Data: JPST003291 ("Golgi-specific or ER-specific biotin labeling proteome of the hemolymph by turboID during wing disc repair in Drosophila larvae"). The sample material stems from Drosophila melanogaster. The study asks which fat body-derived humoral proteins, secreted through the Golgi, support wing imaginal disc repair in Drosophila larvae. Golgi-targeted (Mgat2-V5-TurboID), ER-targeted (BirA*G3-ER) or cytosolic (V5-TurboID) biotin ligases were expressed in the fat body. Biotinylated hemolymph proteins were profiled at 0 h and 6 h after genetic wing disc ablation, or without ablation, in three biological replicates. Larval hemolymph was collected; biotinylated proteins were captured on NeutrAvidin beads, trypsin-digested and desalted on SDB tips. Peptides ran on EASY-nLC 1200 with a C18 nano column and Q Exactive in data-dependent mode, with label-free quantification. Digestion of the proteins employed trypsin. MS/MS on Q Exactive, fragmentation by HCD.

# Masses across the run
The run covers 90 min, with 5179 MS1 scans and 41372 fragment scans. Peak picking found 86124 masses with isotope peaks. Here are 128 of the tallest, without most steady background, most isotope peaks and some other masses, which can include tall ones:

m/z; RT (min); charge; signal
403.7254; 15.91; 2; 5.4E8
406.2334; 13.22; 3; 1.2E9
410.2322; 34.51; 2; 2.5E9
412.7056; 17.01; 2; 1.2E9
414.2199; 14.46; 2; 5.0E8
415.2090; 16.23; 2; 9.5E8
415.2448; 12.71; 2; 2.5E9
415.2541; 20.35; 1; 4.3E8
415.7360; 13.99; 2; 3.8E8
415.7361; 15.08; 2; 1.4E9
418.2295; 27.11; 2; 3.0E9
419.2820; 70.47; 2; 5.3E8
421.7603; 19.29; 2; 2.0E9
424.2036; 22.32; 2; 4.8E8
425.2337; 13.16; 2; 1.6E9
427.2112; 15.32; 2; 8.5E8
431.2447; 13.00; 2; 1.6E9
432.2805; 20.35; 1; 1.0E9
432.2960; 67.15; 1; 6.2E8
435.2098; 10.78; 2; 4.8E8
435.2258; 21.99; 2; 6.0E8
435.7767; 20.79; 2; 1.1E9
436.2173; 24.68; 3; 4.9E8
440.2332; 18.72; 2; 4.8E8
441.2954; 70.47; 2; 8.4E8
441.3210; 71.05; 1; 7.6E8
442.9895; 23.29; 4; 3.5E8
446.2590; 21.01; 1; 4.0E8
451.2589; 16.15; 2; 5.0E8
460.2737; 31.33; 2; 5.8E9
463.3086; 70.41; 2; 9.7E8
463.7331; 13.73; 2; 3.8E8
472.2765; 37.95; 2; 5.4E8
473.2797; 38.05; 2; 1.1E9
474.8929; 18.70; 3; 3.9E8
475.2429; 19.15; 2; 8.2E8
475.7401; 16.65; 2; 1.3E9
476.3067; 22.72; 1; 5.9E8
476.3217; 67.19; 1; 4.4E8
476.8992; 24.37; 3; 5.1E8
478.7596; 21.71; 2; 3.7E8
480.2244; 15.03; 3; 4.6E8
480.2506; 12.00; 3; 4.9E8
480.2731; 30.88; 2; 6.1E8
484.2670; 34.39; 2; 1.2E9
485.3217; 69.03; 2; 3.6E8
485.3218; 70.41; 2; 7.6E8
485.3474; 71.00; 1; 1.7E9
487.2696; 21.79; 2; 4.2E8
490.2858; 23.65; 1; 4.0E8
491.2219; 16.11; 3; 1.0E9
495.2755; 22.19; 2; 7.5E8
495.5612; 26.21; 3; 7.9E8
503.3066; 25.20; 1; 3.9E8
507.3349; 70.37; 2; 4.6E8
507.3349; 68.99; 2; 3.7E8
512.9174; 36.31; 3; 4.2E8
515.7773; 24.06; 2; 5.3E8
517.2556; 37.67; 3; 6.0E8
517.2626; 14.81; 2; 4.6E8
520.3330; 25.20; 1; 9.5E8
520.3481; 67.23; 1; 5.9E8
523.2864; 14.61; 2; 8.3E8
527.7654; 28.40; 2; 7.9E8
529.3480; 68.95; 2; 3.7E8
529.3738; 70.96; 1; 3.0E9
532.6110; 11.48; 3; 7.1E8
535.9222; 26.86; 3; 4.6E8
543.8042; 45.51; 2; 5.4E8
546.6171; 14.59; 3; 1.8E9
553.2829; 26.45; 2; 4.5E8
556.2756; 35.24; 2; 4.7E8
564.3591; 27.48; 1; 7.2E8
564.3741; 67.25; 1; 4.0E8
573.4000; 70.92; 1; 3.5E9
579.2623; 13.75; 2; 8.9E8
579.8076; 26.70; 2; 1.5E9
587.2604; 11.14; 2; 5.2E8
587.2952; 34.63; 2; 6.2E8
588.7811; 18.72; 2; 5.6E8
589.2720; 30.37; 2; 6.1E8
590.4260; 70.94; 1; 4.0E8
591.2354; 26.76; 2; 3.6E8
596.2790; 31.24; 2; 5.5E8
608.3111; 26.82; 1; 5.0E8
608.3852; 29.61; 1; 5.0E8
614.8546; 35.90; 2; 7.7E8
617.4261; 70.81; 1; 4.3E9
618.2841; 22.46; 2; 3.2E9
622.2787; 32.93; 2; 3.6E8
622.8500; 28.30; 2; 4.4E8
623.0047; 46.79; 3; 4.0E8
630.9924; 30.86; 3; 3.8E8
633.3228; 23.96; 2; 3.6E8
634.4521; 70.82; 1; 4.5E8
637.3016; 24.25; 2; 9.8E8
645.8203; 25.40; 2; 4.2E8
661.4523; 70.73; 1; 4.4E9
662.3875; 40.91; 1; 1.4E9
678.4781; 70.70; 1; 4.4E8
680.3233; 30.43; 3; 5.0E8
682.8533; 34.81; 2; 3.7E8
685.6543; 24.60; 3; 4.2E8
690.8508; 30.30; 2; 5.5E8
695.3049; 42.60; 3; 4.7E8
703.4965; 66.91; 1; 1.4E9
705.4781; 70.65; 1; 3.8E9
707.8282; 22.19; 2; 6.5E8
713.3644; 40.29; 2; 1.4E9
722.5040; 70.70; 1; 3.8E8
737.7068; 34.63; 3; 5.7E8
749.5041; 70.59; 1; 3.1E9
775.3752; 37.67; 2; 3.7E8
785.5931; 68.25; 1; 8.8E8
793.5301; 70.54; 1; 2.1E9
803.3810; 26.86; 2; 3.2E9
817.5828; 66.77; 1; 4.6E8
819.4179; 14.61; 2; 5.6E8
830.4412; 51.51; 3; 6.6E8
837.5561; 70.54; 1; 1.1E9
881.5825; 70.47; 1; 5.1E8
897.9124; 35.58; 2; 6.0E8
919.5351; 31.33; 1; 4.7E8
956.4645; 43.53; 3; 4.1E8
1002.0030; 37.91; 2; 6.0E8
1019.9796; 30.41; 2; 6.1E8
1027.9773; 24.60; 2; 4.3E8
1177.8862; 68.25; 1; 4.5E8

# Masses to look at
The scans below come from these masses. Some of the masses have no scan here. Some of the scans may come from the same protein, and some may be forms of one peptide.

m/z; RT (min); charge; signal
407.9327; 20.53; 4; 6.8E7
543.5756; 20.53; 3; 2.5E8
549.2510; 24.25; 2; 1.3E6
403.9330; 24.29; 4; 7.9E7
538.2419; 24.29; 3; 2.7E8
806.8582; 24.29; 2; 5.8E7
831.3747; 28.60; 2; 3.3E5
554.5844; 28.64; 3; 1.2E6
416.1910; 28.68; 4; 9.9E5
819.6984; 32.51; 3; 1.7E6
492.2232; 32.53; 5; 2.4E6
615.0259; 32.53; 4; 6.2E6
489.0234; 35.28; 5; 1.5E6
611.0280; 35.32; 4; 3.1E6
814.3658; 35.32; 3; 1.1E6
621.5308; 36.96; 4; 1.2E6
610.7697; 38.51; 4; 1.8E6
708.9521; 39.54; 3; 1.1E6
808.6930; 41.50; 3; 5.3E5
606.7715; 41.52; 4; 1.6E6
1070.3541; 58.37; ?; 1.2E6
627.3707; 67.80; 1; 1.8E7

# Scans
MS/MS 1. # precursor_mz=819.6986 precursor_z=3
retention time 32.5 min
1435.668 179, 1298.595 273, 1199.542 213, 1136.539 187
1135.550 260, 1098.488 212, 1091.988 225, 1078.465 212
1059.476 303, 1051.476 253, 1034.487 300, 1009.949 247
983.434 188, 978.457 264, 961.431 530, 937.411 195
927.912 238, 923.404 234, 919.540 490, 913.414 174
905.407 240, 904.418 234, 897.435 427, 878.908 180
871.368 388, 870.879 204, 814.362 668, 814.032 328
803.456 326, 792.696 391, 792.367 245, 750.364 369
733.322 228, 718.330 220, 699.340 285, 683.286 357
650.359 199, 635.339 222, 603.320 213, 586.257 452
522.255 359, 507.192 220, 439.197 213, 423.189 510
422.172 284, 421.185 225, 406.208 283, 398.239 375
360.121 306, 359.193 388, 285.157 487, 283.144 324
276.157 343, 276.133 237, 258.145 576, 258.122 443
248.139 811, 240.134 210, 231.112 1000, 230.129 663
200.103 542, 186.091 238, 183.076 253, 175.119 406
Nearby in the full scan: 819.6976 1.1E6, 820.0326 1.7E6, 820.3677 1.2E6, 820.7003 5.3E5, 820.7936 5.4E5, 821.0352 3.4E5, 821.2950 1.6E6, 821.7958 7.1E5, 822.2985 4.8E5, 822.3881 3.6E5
Fragment ions: 248.139 a2 | 258.122 b2-H2O | 258.145 y2-H2O | 276.133 b2 | 276.157 y2 | 359.193 y3-CH4SO | 421.185 b3-H2O | 422.172 b3-NH3 | 423.189 y3 | 439.197 b3 | 522.255 y4-CH4SO | 586.257 b4 | 635.339 y5-CH4SO | 683.286 b5-H2O | 699.340 y5 | 750.364 y6-CH4SO | 814.032 p-NH3^3 | 814.362 y6 | 870.879 b13-H2O^2 | 871.368 b13-NH3^2 | 878.908 y13^2 | 897.435 y7-CH4SO | 927.912 b14-NH3^2 | 961.431 y7 | 1009.949 y15^2 | 1034.487 y8-CH4SO | 1078.465 b8-NH3 | 1098.488 y8 | 1199.542 y9 | 1298.595 y10-CH4SO | 1435.668 y11-CH4SO
Call: QFYFDKEHYTHFDLYM(ox)EK
Chance of being right: 99%
Alternatives: none found
From: Larval serum protein 1 alpha chain (Lsp1alpha, P11995)

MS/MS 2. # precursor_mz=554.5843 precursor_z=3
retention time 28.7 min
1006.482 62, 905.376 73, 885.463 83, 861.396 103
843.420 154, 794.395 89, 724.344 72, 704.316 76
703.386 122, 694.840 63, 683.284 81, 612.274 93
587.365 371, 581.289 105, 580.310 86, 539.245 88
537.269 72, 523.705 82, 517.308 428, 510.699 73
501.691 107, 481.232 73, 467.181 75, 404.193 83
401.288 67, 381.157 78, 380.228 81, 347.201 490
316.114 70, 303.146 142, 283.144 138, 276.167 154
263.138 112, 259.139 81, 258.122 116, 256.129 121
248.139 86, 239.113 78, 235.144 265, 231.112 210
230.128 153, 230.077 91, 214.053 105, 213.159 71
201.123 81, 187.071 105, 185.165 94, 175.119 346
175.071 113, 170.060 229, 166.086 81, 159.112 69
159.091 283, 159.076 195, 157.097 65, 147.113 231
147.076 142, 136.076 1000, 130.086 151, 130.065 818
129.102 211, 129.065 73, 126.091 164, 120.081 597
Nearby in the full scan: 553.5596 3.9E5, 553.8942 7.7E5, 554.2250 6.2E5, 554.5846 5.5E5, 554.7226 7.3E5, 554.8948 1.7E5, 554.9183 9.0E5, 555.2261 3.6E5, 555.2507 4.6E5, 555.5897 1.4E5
Against scan 1, this peptide measures about 795.34 Da lighter. Moved by the same mass, divided by the ion's charge: scan 1's y7 to 166.086 (y1 here), y8 to 303.146 (y2 here), y9 to 404.193 (y3 here), y13^2 to 481.232 (y7^2 here), y15^2 to 612.274 (y9^2 here).
Fragment ions: 120.081 imm. F | 136.076 imm. Y | 166.086 y1 | 248.139 a2 | 258.122 b2-H2O | 303.146 y2 | 404.193 y3 | 481.232 y7^2 | 539.245 b8-H2O^2 | 612.274 y9^2 | 683.284 b5-H2O | 704.316 y5
Call: QFYFDKEHYTHF
Chance of being right: 90%
Alternatives: none found
From: Larval serum protein 1 alpha chain (Lsp1alpha, P11995)

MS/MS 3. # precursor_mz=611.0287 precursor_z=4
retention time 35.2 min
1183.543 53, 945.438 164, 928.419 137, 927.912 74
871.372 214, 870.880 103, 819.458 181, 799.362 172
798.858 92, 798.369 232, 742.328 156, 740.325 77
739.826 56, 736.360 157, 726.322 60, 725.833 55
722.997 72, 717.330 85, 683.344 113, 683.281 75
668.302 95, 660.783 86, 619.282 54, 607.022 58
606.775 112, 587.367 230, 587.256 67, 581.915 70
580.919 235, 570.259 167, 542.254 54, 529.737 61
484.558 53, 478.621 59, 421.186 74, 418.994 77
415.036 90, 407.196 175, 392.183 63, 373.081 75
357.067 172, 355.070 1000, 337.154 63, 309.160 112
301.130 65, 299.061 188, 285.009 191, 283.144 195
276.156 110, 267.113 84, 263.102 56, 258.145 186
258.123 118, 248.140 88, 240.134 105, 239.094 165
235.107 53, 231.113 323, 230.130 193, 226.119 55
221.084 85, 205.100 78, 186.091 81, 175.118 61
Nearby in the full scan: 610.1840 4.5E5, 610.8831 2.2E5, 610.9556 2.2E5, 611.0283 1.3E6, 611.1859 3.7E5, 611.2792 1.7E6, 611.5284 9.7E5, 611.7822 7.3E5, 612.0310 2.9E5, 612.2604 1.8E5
Relative to scan 1, the neutral mass is about 15.99 Da lighter. Shared peaks include scan 1's y2. Shifted by that mass: that scan's y3 to 407.196, y5 to 683.344, y6 to 798.369, y7 to 945.438, y9 to 1183.543.
Fragment ions: 248.140 a2 | 258.123 b2-H2O | 258.145 y2-H2O | 276.156 y2 | 392.183 int. DLY | 407.196 y3 | 421.186 b3-H2O | 570.259 y4 | 606.775 p-NH3^4 | 607.022 p-NH3^4+i | 619.282 y14^3 | 668.302 y15^3 | 683.281 b5-H2O | 683.344 y5 | 739.826 b11-H2O^2 | 740.325 b11-NH3^2 | 798.369 y6 | 870.880 b13-H2O^2 | 871.372 b13-NH3^2 | 927.912 b14-NH3^2 | 928.419 y14^2 | 945.438 y7 | 1183.543 y9
Call: QFYFDKEHYTHFDLYMEK
Chance of being right: 99%
Alternatives: none found
From: Larval serum protein 1 alpha chain (Lsp1alpha, P11995)

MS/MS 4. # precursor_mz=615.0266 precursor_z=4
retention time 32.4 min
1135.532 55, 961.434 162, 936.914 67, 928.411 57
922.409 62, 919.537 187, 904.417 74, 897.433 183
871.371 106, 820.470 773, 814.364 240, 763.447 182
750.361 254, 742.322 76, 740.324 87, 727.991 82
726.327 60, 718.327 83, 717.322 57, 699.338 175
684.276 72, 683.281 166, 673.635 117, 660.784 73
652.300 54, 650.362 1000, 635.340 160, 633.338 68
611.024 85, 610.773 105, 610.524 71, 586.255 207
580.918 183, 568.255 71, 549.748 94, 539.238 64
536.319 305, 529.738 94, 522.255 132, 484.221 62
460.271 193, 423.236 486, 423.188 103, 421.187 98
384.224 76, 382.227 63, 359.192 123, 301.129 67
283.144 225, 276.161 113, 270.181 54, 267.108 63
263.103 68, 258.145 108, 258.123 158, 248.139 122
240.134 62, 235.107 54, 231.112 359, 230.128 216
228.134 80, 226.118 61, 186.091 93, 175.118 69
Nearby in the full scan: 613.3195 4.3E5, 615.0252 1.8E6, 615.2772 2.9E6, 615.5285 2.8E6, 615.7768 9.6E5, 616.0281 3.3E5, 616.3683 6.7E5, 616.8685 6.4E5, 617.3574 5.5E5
The same neutral mass as scan 1, at another charge and at about the same time. The peaks in common include that scan's y3, y5, y6 and y7.
Fragment ions: 248.139 a2 | 258.123 b2-H2O | 258.145 y2-H2O | 359.192 y3-CH4SO | 421.187 b3-H2O | 423.188 y3 | 522.255 y4-CH4SO | 539.238 b8-H2O^2 | 549.748 y8^2 | 568.255 b4-H2O | 610.524 p-H2O^4 | 610.773 p-NH3^4 | 611.024 p-NH3^4+i | 635.340 y5-CH4SO | 673.635 y15^3 | 683.281 b5-H2O | 684.276 b5-NH3 | 699.338 y5 | 727.991 b16^3 | 740.324 b11-NH3^2 | 750.361 y6-CH4SO | 814.364 y6 | 871.371 b13-NH3^2 | 897.433 y7-CH4SO | 961.434 y7
Call: QFYFDKEHYTHFDLYM(ox)EK
Chance of being right: 90%
Alternatives: none found
From: Larval serum protein 1 alpha chain (Lsp1alpha, P11995)

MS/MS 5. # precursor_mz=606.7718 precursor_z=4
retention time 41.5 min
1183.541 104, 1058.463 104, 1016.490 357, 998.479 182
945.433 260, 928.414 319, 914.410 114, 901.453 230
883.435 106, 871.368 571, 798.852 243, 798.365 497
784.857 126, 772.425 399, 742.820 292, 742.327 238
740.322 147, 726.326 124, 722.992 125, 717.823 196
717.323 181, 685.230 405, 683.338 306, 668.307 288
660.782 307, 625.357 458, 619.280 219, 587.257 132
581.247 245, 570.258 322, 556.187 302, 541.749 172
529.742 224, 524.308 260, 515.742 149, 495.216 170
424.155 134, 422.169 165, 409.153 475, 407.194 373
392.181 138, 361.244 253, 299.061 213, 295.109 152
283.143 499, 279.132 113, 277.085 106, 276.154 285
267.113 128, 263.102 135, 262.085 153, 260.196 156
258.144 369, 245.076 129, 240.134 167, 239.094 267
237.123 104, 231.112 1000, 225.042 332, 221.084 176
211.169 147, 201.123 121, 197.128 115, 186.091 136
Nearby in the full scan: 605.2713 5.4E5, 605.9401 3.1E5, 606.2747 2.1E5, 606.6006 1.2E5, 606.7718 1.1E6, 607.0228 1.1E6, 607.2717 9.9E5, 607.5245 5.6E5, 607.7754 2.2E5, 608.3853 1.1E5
Compared with scan 3, this peptide measures about 17.03 Da lighter. Shared peaks include scan 3's y4, y5, y6, y7, y9, y14^2, y14^3 and y15^3.
Fragment ions: 231.112 a2 | 258.144 y2-H2O | 276.154 y2 | 392.181 int. DLY | 407.194 y3 | 422.169 b3 | 424.155 int. YME | 541.749 y8^2 | 570.258 y4 | 581.247 b13^3 | 619.280 y14^3 | 668.307 y15^3 | 683.338 y5 | 740.322 b11^2 | 742.327 y11^2 | 798.365 y6 | 871.368 b13^2 | 928.414 y14^2 | 945.433 y7 | 1183.541 y9
Call: (pyro)-QFYFDKEHYTHFDLYMEK
Chance of being right: 99%
Alternatives: none found
From: Larval serum protein 1 alpha chain (Lsp1alpha, P11995)
Another precursor seems to contribute: M(ox)NFM(ox)EIDEFTYTLK (3+), giving 260.196 y2 | 262.085 b2 | 361.244 y3 | 409.153 b3 | 524.308 y4 | 556.187 b4 | 625.357 y5 | 685.230 b5 | 772.425 y6 | 1016.490 y8

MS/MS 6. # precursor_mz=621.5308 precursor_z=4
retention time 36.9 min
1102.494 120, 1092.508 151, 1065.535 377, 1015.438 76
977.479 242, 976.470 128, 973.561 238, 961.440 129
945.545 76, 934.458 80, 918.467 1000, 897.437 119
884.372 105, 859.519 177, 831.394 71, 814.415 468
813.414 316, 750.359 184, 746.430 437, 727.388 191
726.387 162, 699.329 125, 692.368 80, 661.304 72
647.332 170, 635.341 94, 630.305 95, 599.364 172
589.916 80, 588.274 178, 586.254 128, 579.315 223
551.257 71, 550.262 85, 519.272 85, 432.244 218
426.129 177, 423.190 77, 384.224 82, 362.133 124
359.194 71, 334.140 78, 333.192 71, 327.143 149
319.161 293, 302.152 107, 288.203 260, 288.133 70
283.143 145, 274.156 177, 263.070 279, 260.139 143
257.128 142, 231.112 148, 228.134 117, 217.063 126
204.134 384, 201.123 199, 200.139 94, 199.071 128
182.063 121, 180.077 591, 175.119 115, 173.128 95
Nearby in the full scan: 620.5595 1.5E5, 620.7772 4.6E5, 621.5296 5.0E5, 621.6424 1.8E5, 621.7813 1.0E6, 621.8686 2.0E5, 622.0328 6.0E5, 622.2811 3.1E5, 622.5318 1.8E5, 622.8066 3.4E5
Fragment ions: 274.156 a2 | 302.152 b2 | 359.194 y3-CH4SO | 423.190 y3 | 586.254 y4 | 635.341 y5-CH4SO | 699.329 y5 | 884.372 b13-NH3^2 | 897.437 y7-CH4SO | 961.440 y7
Call: (+26)-QFYFDKEHYTHFDLYM(ox)EK
Chance of being right: 35%
Alternatives: something unlisted, probability 65%
From: Larval serum protein 1 alpha chain (Lsp1alpha, P11995), if the peptide is right

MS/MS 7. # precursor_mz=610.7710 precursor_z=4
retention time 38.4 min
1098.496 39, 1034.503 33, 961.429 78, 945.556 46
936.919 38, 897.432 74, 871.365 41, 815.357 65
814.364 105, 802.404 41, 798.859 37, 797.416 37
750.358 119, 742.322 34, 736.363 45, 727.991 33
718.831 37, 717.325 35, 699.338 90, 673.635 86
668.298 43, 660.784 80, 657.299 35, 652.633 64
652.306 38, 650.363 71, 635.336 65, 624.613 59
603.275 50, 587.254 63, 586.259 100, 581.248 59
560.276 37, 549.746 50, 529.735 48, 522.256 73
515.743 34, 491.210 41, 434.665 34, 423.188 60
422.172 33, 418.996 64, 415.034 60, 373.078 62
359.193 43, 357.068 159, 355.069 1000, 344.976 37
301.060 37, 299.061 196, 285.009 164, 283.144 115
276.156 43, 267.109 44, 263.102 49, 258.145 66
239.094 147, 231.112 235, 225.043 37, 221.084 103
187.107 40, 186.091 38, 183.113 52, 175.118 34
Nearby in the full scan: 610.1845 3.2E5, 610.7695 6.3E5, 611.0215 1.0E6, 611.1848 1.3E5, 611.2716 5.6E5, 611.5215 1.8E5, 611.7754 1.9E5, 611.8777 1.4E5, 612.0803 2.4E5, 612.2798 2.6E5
Relative to scan 5, the neutral mass is about 16.00 Da heavier. Recurring here: that scan's b3, b13^2, b13^3 and y2. Shifted by that mass: scan 5's y3 to 423.188, y4 to 586.259, y5 to 699.338, y6 to 814.364, y7 to 961.429.
Fragment ions: 231.112 a2 | 258.145 y2-H2O | 276.156 y2 | 359.193 y3-CH4SO | 422.172 b3 | 423.188 y3 | 522.256 y4-CH4SO | 549.746 y8^2 | 581.248 b13^3 | 586.259 y4 | 624.613 y14^3 | 635.336 y5-CH4SO | 673.635 y15^3 | 699.338 y5 | 727.991 y16^3 | 814.364 y6 | 871.365 b13^2 | 897.432 y7-CH4SO | 961.429 y7 | 1098.496 y8
Call: (pyro)-QFYFDKEHYTHFDLYM(ox)EK
Chance of being right: 99%
Alternatives: none found
From: Larval serum protein 1 alpha chain (Lsp1alpha, P11995)

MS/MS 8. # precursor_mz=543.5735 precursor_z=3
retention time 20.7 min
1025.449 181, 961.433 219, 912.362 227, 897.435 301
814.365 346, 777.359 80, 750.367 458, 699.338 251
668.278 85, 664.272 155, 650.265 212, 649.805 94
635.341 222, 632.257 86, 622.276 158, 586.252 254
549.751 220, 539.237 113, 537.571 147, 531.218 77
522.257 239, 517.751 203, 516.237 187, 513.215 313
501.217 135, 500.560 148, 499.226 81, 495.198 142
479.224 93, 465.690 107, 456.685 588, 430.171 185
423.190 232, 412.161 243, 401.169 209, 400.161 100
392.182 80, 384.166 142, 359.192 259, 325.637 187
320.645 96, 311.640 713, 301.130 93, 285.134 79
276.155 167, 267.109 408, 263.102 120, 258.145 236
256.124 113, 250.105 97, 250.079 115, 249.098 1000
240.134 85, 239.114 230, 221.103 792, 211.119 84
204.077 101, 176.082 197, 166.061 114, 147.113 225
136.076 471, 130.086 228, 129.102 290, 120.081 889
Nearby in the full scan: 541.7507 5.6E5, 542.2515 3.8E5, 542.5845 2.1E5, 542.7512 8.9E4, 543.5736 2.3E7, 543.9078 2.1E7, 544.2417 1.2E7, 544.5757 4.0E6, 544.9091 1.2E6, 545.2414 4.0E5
Relative to scan 1, this peptide measures about 828.38 Da lighter. Recurring here: scan 1's y2, y3, y5, y6 and y7.
Fragment ions: 120.081 imm. F | 129.102 y1-H2O | 130.086 y1-NH3 | 136.076 imm. Y | 147.113 y1 | 239.114 a2 | 249.098 b2-H2O | 258.145 y2-H2O | 263.102 int. FD | 267.109 b2 | 276.155 y2 | 285.134 int. HF | 301.130 int. HY | 325.637 b5-H2O^2 | 359.192 y3-CH4SO | 392.182 int. DLY | 400.161 int. HFD | 412.161 b3-H2O | 423.190 y3 | 430.171 b3 | 456.685 b7-H2O^2 | 465.690 b7^2 | 500.560 y11^3 | 517.751 y8-CH4SO^2 | 522.257 y4-CH4SO | 531.218 b4 | 537.571 p-H2O^3 | 539.237 int. HYTH | 549.751 y8^2 | 586.252 y4 | 635.341 y5-CH4SO | 650.265 b5-H2O | 668.278 b5 | 699.338 y5 | 750.367 y6-CH4SO | 814.365 y6 | 897.435 y7-CH4SO | 912.362 b7-H2O | 961.433 y7 | 1025.449 b8-H2O
Call: EHYTHFDLYM(ox)EK
Chance of being right: 99%
Alternatives: none found
From: Larval serum protein 1 alpha chain (Lsp1alpha, P11995)

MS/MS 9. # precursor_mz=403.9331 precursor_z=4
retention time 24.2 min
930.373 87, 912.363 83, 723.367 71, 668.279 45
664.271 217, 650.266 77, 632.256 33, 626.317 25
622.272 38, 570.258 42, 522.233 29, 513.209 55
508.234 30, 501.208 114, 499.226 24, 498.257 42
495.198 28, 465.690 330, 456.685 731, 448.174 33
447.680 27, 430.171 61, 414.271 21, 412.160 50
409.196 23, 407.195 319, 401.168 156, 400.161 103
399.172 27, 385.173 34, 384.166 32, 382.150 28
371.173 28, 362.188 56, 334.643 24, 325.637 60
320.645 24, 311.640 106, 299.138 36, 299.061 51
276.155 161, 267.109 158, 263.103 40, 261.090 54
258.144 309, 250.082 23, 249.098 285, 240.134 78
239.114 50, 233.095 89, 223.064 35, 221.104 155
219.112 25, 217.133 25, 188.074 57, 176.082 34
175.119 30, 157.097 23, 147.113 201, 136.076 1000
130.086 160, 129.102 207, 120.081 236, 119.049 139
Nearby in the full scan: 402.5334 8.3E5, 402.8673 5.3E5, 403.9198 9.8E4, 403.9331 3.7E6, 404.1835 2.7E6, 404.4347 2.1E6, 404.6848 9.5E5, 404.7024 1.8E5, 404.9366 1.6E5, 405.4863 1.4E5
Compared with scan 8, the neutral mass is about 16.00 Da lighter. Shared peaks include that scan's b2, b3, b5, b7^2, y1 and y2. Shifted by that mass: scan 8's y3 to 407.195, y4 to 570.258.
Fragment ions: 120.081 imm. F | 129.102 y1-H2O | 130.086 y1-NH3 | 136.076 imm. Y | 147.113 y1 | 233.095 int. ME-CO | 239.114 a2 | 249.098 b2-H2O | 258.144 y2-H2O | 261.090 int. ME | 263.103 int. FD | 267.109 b2 | 276.155 y2 | 325.637 b5-H2O^2 | 334.643 b5^2 | 399.172 b6-H2O^2 | 400.161 int. HFD | 407.195 y3 | 412.160 b3-H2O | 430.171 b3 | 456.685 b7-H2O^2 | 465.690 b7^2 | 501.208 int. THFD | 513.209 b4-H2O | 522.233 b8^2 | 570.258 y4 | 650.266 b5-H2O | 668.279 b5 | 912.363 b7-H2O | 930.373 b7
Call: EHYTHFDLYMEK
Chance of being right: 99%
Alternatives: none found
From: Larval serum protein 1 alpha chain (Lsp1alpha, P11995)

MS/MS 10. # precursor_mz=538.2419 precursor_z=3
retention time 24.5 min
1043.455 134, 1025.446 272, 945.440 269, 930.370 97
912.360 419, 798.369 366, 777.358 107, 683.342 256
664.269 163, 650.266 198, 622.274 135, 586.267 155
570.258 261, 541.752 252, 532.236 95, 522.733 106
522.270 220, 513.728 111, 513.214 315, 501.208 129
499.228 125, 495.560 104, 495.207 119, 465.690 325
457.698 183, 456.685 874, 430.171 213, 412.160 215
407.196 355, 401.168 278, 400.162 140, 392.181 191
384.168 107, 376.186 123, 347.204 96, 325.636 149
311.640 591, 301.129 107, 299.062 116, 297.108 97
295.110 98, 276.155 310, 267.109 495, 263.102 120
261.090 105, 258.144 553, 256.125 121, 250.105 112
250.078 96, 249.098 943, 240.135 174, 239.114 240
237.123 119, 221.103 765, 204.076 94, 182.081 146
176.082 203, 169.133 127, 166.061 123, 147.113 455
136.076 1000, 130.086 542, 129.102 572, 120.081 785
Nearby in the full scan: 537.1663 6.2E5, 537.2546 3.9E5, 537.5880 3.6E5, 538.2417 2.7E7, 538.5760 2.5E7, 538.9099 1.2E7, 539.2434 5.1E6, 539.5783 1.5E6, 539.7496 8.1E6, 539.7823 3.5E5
The same neutral mass as scan 9, in a different charge state and at about the same time. The peaks in common include scan 9's b2, b3, b7, b7^2, y1, y2, y3 and y4.
Fragment ions: 120.081 imm. F | 129.102 y1-H2O | 130.086 y1-NH3 | 136.076 imm. Y | 147.113 y1 | 239.114 a2 | 249.098 b2-H2O | 258.144 y2-H2O | 261.090 int. ME | 263.102 int. FD | 267.109 b2 | 276.155 y2 | 295.110 int. YM | 301.129 int. HY | 325.636 b5-H2O^2 | 376.186 int. FDL | 392.181 int. DLY | 400.162 int. HFD | 407.196 y3 | 412.160 b3-H2O | 430.171 b3 | 456.685 b7-H2O^2 | 465.690 b7^2 | 501.208 int. THFD | 532.236 p-H2O^3 | 541.752 y8^2 | 570.258 y4 | 650.266 b5-H2O | 683.342 y5 | 798.369 y6 | 912.360 b7-H2O | 930.370 b7 | 945.440 y7 | 1025.446 b8-H2O | 1043.455 b8
Call: EHYTHFDLYMEK
Chance of being right: 99%
Alternatives: none found
From: Larval serum protein 1 alpha chain (Lsp1alpha, P11995)

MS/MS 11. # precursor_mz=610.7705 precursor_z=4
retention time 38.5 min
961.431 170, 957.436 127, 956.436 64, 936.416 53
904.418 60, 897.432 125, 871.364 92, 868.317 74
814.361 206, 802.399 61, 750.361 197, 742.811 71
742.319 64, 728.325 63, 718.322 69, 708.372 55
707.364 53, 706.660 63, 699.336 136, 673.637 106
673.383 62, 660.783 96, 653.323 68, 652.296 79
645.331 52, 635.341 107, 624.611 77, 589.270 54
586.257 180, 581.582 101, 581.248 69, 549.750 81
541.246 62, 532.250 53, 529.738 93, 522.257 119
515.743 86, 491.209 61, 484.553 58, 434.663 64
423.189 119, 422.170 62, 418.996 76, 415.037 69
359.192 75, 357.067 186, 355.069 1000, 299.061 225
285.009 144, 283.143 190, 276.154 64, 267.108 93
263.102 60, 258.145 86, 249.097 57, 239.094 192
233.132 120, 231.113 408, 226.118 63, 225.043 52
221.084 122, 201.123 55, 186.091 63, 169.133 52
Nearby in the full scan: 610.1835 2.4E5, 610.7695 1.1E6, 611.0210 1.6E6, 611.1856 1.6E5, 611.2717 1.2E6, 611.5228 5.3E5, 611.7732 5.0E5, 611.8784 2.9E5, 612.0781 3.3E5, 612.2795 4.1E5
The same precursor as scan 7 and at about the same time. The peaks in common include that scan's y3, y4, y5, y6, y7, y8^2, y14^3 and y15^3.
Fragment ions: 231.113 a2 | 258.145 y2-H2O | 276.154 y2 | 359.192 y3-CH4SO | 422.170 b3 | 423.189 y3 | 522.257 y4-CH4SO | 549.750 y8^2 | 581.248 b13^3 | 581.582 b13^3+i | 586.257 y4 | 624.611 y14^3 | 635.341 y5-CH4SO | 673.637 y15^3 | 699.336 y5 | 750.361 y6-CH4SO | 814.361 y6 | 871.364 b13^2 | 897.432 y7-CH4SO | 904.418 y14-CH4SO^2 | 936.416 y14^2 | 961.431 y7
Call: (pyro)-QFYFDKEHYTHFDLYM(ox)EK
Chance of being right: 99%
Alternatives: none found
From: Larval serum protein 1 alpha chain (Lsp1alpha, P11995)

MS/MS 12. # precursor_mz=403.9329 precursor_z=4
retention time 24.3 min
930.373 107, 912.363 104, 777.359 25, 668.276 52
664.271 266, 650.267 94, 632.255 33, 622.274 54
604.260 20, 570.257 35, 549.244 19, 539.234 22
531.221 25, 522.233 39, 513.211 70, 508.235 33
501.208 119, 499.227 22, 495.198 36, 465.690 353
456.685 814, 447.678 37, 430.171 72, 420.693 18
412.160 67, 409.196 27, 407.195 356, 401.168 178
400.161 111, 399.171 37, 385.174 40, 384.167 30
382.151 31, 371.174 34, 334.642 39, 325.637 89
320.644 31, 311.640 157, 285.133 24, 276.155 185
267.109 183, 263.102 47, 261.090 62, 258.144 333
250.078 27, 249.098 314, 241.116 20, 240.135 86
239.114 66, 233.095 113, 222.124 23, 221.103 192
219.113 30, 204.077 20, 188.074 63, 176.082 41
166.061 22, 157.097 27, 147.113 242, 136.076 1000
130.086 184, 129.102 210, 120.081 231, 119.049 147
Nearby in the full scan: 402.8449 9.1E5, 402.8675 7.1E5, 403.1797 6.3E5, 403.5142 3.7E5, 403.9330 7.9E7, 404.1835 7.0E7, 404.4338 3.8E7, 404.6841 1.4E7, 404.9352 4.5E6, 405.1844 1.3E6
Same precursor as scan 9 and at about the same time. The peaks in common include that scan's b5^2, b7, b7^2, b8^2, y1, y2, y3 and y4.
Fragment ions: 120.081 imm. F | 129.102 y1-H2O | 130.086 y1-NH3 | 136.076 imm. Y | 147.113 y1 | 233.095 int. ME-CO | 239.114 a2 | 249.098 b2-H2O | 258.144 y2-H2O | 261.090 int. ME | 263.102 int. FD | 267.109 b2 | 276.155 y2 | 285.133 int. HF | 325.637 b5-H2O^2 | 334.642 b5^2 | 399.171 b6-H2O^2 | 400.161 int. HFD | 407.195 y3 | 412.160 b3-H2O | 430.171 b3 | 456.685 b7-H2O^2 | 465.690 b7^2 | 501.208 int. THFD | 513.211 b4-H2O | 522.233 b8^2 | 531.221 b4 | 539.234 int. HYTH | 549.244 int. YTHF | 570.257 y4 | 650.267 b5-H2O | 668.276 b5 | 912.363 b7-H2O | 930.373 b7
Call: EHYTHFDLYMEK
Chance of being right: 99%
Alternatives: none found
From: Larval serum protein 1 alpha chain (Lsp1alpha, P11995)

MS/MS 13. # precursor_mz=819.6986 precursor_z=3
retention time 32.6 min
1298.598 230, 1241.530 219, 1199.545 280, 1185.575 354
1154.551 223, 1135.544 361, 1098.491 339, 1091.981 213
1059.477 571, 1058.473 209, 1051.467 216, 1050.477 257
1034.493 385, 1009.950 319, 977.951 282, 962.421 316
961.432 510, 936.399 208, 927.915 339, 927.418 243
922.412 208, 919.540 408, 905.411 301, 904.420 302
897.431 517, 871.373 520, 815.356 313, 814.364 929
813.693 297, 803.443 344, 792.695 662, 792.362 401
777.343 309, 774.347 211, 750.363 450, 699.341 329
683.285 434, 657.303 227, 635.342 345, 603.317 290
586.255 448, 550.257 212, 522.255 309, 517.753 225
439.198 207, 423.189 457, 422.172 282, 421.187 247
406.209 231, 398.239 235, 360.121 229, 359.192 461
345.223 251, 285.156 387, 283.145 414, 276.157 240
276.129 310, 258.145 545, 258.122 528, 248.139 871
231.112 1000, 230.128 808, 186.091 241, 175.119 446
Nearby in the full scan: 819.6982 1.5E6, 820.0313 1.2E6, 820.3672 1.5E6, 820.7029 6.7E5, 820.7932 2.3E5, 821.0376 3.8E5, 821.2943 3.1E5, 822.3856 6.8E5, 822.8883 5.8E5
Same precursor as scan 1 and at about the same time. The peaks in common include that scan's y2, y3, y5, y6, y7, y8, y9 and y15^2.
Fragment ions: 248.139 a2 | 258.122 b2-H2O | 258.145 y2-H2O | 276.129 b2 | 276.157 y2 | 359.192 y3-CH4SO | 421.187 b3-H2O | 422.172 b3-NH3 | 423.189 y3 | 439.198 b3 | 522.255 y4-CH4SO | 586.255 b4 | 635.342 y5-CH4SO | 683.285 b5-H2O | 699.341 y5 | 750.363 y6-CH4SO | 813.693 p-H2O^3 | 814.364 y6 | 871.373 b13-NH3^2 | 897.431 y7-CH4SO | 904.420 y14-CH4SO^2 | 927.418 b14-H2O^2 | 927.915 b14-NH3^2 | 936.399 y14^2 | 961.432 y7 | 977.951 y15-CH4SO^2 | 1009.950 y15^2 | 1034.493 y8-CH4SO | 1098.491 y8 | 1135.544 y9-CH4SO | 1199.545 y9 | 1241.530 b9-NH3 | 1298.598 y10-CH4SO
Call: QFYFDKEHYTHFDLYM(ox)EK
Chance of being right: 99%
Alternatives: none found
From: Larval serum protein 1 alpha chain (Lsp1alpha, P11995)

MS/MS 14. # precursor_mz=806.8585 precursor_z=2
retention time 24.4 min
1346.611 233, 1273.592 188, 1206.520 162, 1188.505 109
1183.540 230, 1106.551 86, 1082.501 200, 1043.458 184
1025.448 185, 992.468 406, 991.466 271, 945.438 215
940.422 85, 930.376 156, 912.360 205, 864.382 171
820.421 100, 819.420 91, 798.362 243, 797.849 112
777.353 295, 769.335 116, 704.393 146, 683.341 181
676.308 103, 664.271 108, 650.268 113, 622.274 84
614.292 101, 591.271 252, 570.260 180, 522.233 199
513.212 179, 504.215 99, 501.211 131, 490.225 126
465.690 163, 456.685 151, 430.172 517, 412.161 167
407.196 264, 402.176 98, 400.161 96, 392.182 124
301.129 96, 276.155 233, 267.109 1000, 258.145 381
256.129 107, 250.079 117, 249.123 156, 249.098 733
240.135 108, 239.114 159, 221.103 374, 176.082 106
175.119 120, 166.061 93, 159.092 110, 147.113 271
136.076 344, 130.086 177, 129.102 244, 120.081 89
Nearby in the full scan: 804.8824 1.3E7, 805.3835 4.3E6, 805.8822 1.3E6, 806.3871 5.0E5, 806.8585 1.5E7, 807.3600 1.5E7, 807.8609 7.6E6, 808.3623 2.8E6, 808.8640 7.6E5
Same neutral mass as scan 12, at another charge and at about the same time. Shared peaks include scan 12's b3, b7, b7^2, b8^2, y1, y2, y3 and y4.
Fragment ions: 120.081 imm. F | 129.102 y1-H2O | 130.086 y1-NH3 | 136.076 imm. Y | 147.113 y1 | 239.114 a2 | 249.098 b2-H2O | 258.145 y2-H2O | 267.109 b2 | 276.155 y2 | 301.129 int. HY | 392.182 int. DLY | 400.161 int. HFD | 402.176 a3 | 407.196 y3 | 412.161 b3-H2O | 430.172 b3 | 456.685 b7-H2O^2 | 465.690 b7^2 | 501.211 int. THFD | 513.212 b4-H2O | 522.233 b8^2 | 570.260 y4 | 650.268 b5-H2O | 683.341 y5 | 797.849 p-H2O^2 | 798.362 y6 | 912.360 b7-H2O | 930.376 b7 | 945.438 y7 | 1025.448 b8-H2O | 1043.458 b8 | 1082.501 y8 | 1183.540 y9 | 1188.505 b9-H2O | 1206.520 b9 | 1346.611 y10
Call: EHYTHFDLYMEK
Chance of being right: 99%
Alternatives: none found
From: Larval serum protein 1 alpha chain (Lsp1alpha, P11995)

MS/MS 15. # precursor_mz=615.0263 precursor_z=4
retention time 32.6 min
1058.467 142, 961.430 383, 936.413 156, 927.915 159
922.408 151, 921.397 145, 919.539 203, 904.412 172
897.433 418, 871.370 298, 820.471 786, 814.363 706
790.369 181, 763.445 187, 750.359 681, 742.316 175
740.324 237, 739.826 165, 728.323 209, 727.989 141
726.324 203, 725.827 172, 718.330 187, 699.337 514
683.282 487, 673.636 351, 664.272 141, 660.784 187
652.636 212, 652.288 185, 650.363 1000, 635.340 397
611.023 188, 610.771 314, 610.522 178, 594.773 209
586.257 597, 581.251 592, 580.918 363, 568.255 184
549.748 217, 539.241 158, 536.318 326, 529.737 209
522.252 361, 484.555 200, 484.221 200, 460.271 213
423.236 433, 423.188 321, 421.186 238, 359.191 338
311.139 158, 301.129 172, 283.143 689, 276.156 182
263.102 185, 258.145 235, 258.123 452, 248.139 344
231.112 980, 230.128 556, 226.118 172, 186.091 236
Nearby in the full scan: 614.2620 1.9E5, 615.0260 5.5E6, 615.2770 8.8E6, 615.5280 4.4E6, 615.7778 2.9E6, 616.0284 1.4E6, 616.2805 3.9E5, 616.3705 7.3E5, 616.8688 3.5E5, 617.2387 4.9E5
Same precursor as scan 4 and at about the same time. The peaks in common include scan 4's b16^3, y3, y5, y6, y7, y8^2 and y15^3.
Fragment ions: 248.139 a2 | 258.123 b2-H2O | 258.145 y2-H2O | 276.156 y2 | 359.191 y3-CH4SO | 421.186 b3-H2O | 423.188 y3 | 522.252 y4-CH4SO | 539.241 b8-H2O^2 | 549.748 y8^2 | 568.255 b4-H2O | 586.257 b4 | 610.522 p-H2O^4 | 610.771 p-NH3^4 | 611.023 p-NH3^4+i | 635.340 y5-CH4SO | 673.636 y15^3 | 683.282 b5-H2O | 699.337 y5 | 727.989 b16^3 | 728.323 b16^3+i | 739.826 b11-H2O^2 | 740.324 b11-NH3^2 | 814.363 y6 | 871.370 b13-NH3^2 | 897.433 y7-CH4SO | 927.915 b14-NH3^2 | 936.413 b14^2 | 961.430 y7
Call: QFYFDKEHYTHFDLYM(ox)EK
Chance of being right: 99%
Alternatives: none found
From: Larval serum protein 1 alpha chain (Lsp1alpha, P11995)

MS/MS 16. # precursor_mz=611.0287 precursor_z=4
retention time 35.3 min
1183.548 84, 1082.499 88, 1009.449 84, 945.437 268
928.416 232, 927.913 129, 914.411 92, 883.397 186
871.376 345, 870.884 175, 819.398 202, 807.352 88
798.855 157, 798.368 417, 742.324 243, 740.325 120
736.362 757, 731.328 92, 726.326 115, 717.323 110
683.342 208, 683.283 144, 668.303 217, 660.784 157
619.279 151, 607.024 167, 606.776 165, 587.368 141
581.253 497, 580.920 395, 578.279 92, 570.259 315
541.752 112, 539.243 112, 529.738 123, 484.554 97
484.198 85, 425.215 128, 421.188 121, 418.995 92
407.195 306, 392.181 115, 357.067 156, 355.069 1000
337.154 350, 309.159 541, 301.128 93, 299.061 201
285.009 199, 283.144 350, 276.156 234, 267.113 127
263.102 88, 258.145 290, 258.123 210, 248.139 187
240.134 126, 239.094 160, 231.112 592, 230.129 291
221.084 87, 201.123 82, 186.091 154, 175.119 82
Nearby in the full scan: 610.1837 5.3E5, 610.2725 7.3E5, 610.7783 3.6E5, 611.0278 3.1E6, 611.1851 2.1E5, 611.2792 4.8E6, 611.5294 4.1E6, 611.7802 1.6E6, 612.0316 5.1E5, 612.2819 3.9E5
The same precursor as scan 3 and at about the same time. Recurring here: scan 3's y4, y5, y6, y7, y9, y14^2, y14^3 and y15^3.
Fragment ions: 248.139 a2 | 258.123 b2-H2O | 258.145 y2-H2O | 276.156 y2 | 392.181 int. DLY | 407.195 y3 | 421.188 b3-H2O | 539.243 b8-H2O^2 | 541.752 y8^2 | 570.259 y4 | 606.776 p-NH3^4 | 607.024 p-NH3^4+i | 619.279 y14^3 | 668.303 y15^3 | 683.283 b5-H2O | 683.342 y5 | 740.325 b11-NH3^2 | 798.368 y6 | 927.913 b14-NH3^2 | 928.416 y14^2 | 945.437 y7 | 1009.449 b15-NH3^2 | 1082.499 y8 | 1183.548 y9
Call: QFYFDKEHYTHFDLYMEK
Chance of being right: 99%
Alternatives: none found
From: Larval serum protein 1 alpha chain (Lsp1alpha, P11995)

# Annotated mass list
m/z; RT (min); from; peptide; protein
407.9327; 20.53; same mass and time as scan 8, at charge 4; EHYTHFDLYM(ox)EK; Lsp1alpha
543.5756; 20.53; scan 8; EHYTHFDLYM(ox)EK; Lsp1alpha
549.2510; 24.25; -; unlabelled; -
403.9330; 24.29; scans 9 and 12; EHYTHFDLYMEK; Lsp1alpha
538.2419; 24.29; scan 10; EHYTHFDLYMEK; Lsp1alpha
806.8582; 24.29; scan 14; EHYTHFDLYMEK; Lsp1alpha
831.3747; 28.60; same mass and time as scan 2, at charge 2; QFYFDKEHYTHF; Lsp1alpha
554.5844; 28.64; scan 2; QFYFDKEHYTHF; Lsp1alpha
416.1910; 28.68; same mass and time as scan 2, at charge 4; QFYFDKEHYTHF; Lsp1alpha
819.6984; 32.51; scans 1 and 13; QFYFDKEHYTHFDLYM(ox)EK; Lsp1alpha
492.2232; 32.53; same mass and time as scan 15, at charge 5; QFYFDKEHYTHFDLYM(ox)EK; Lsp1alpha
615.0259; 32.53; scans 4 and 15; QFYFDKEHYTHFDLYM(ox)EK; Lsp1alpha
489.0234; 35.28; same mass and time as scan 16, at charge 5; QFYFDKEHYTHFDLYMEK; Lsp1alpha
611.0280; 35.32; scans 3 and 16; QFYFDKEHYTHFDLYMEK; Lsp1alpha
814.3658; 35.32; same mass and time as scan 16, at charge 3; QFYFDKEHYTHFDLYMEK; Lsp1alpha
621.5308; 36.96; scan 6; (+26)-QFYFDKEHYTHFDLYM(ox)EK (only a guess); Lsp1alpha, if the peptide is right
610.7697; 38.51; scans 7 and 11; (pyro)-QFYFDKEHYTHFDLYM(ox)EK; Lsp1alpha
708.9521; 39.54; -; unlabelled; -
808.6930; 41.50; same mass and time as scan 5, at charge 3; (pyro)-QFYFDKEHYTHFDLYMEK; Lsp1alpha
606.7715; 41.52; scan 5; (pyro)-QFYFDKEHYTHFDLYMEK; Lsp1alpha
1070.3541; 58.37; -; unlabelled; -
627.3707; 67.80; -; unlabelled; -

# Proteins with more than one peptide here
- Scans 1, 2, 3, 4, 5, 7, 8, 9, 10, 11, 12, 13, 14, 15 and 16: 3 peptides of Larval serum protein 1 alpha chain (Lsp1alpha, P11995). These scans cover residues 61-78 of its 816 residues. Scan 6 may belong here too.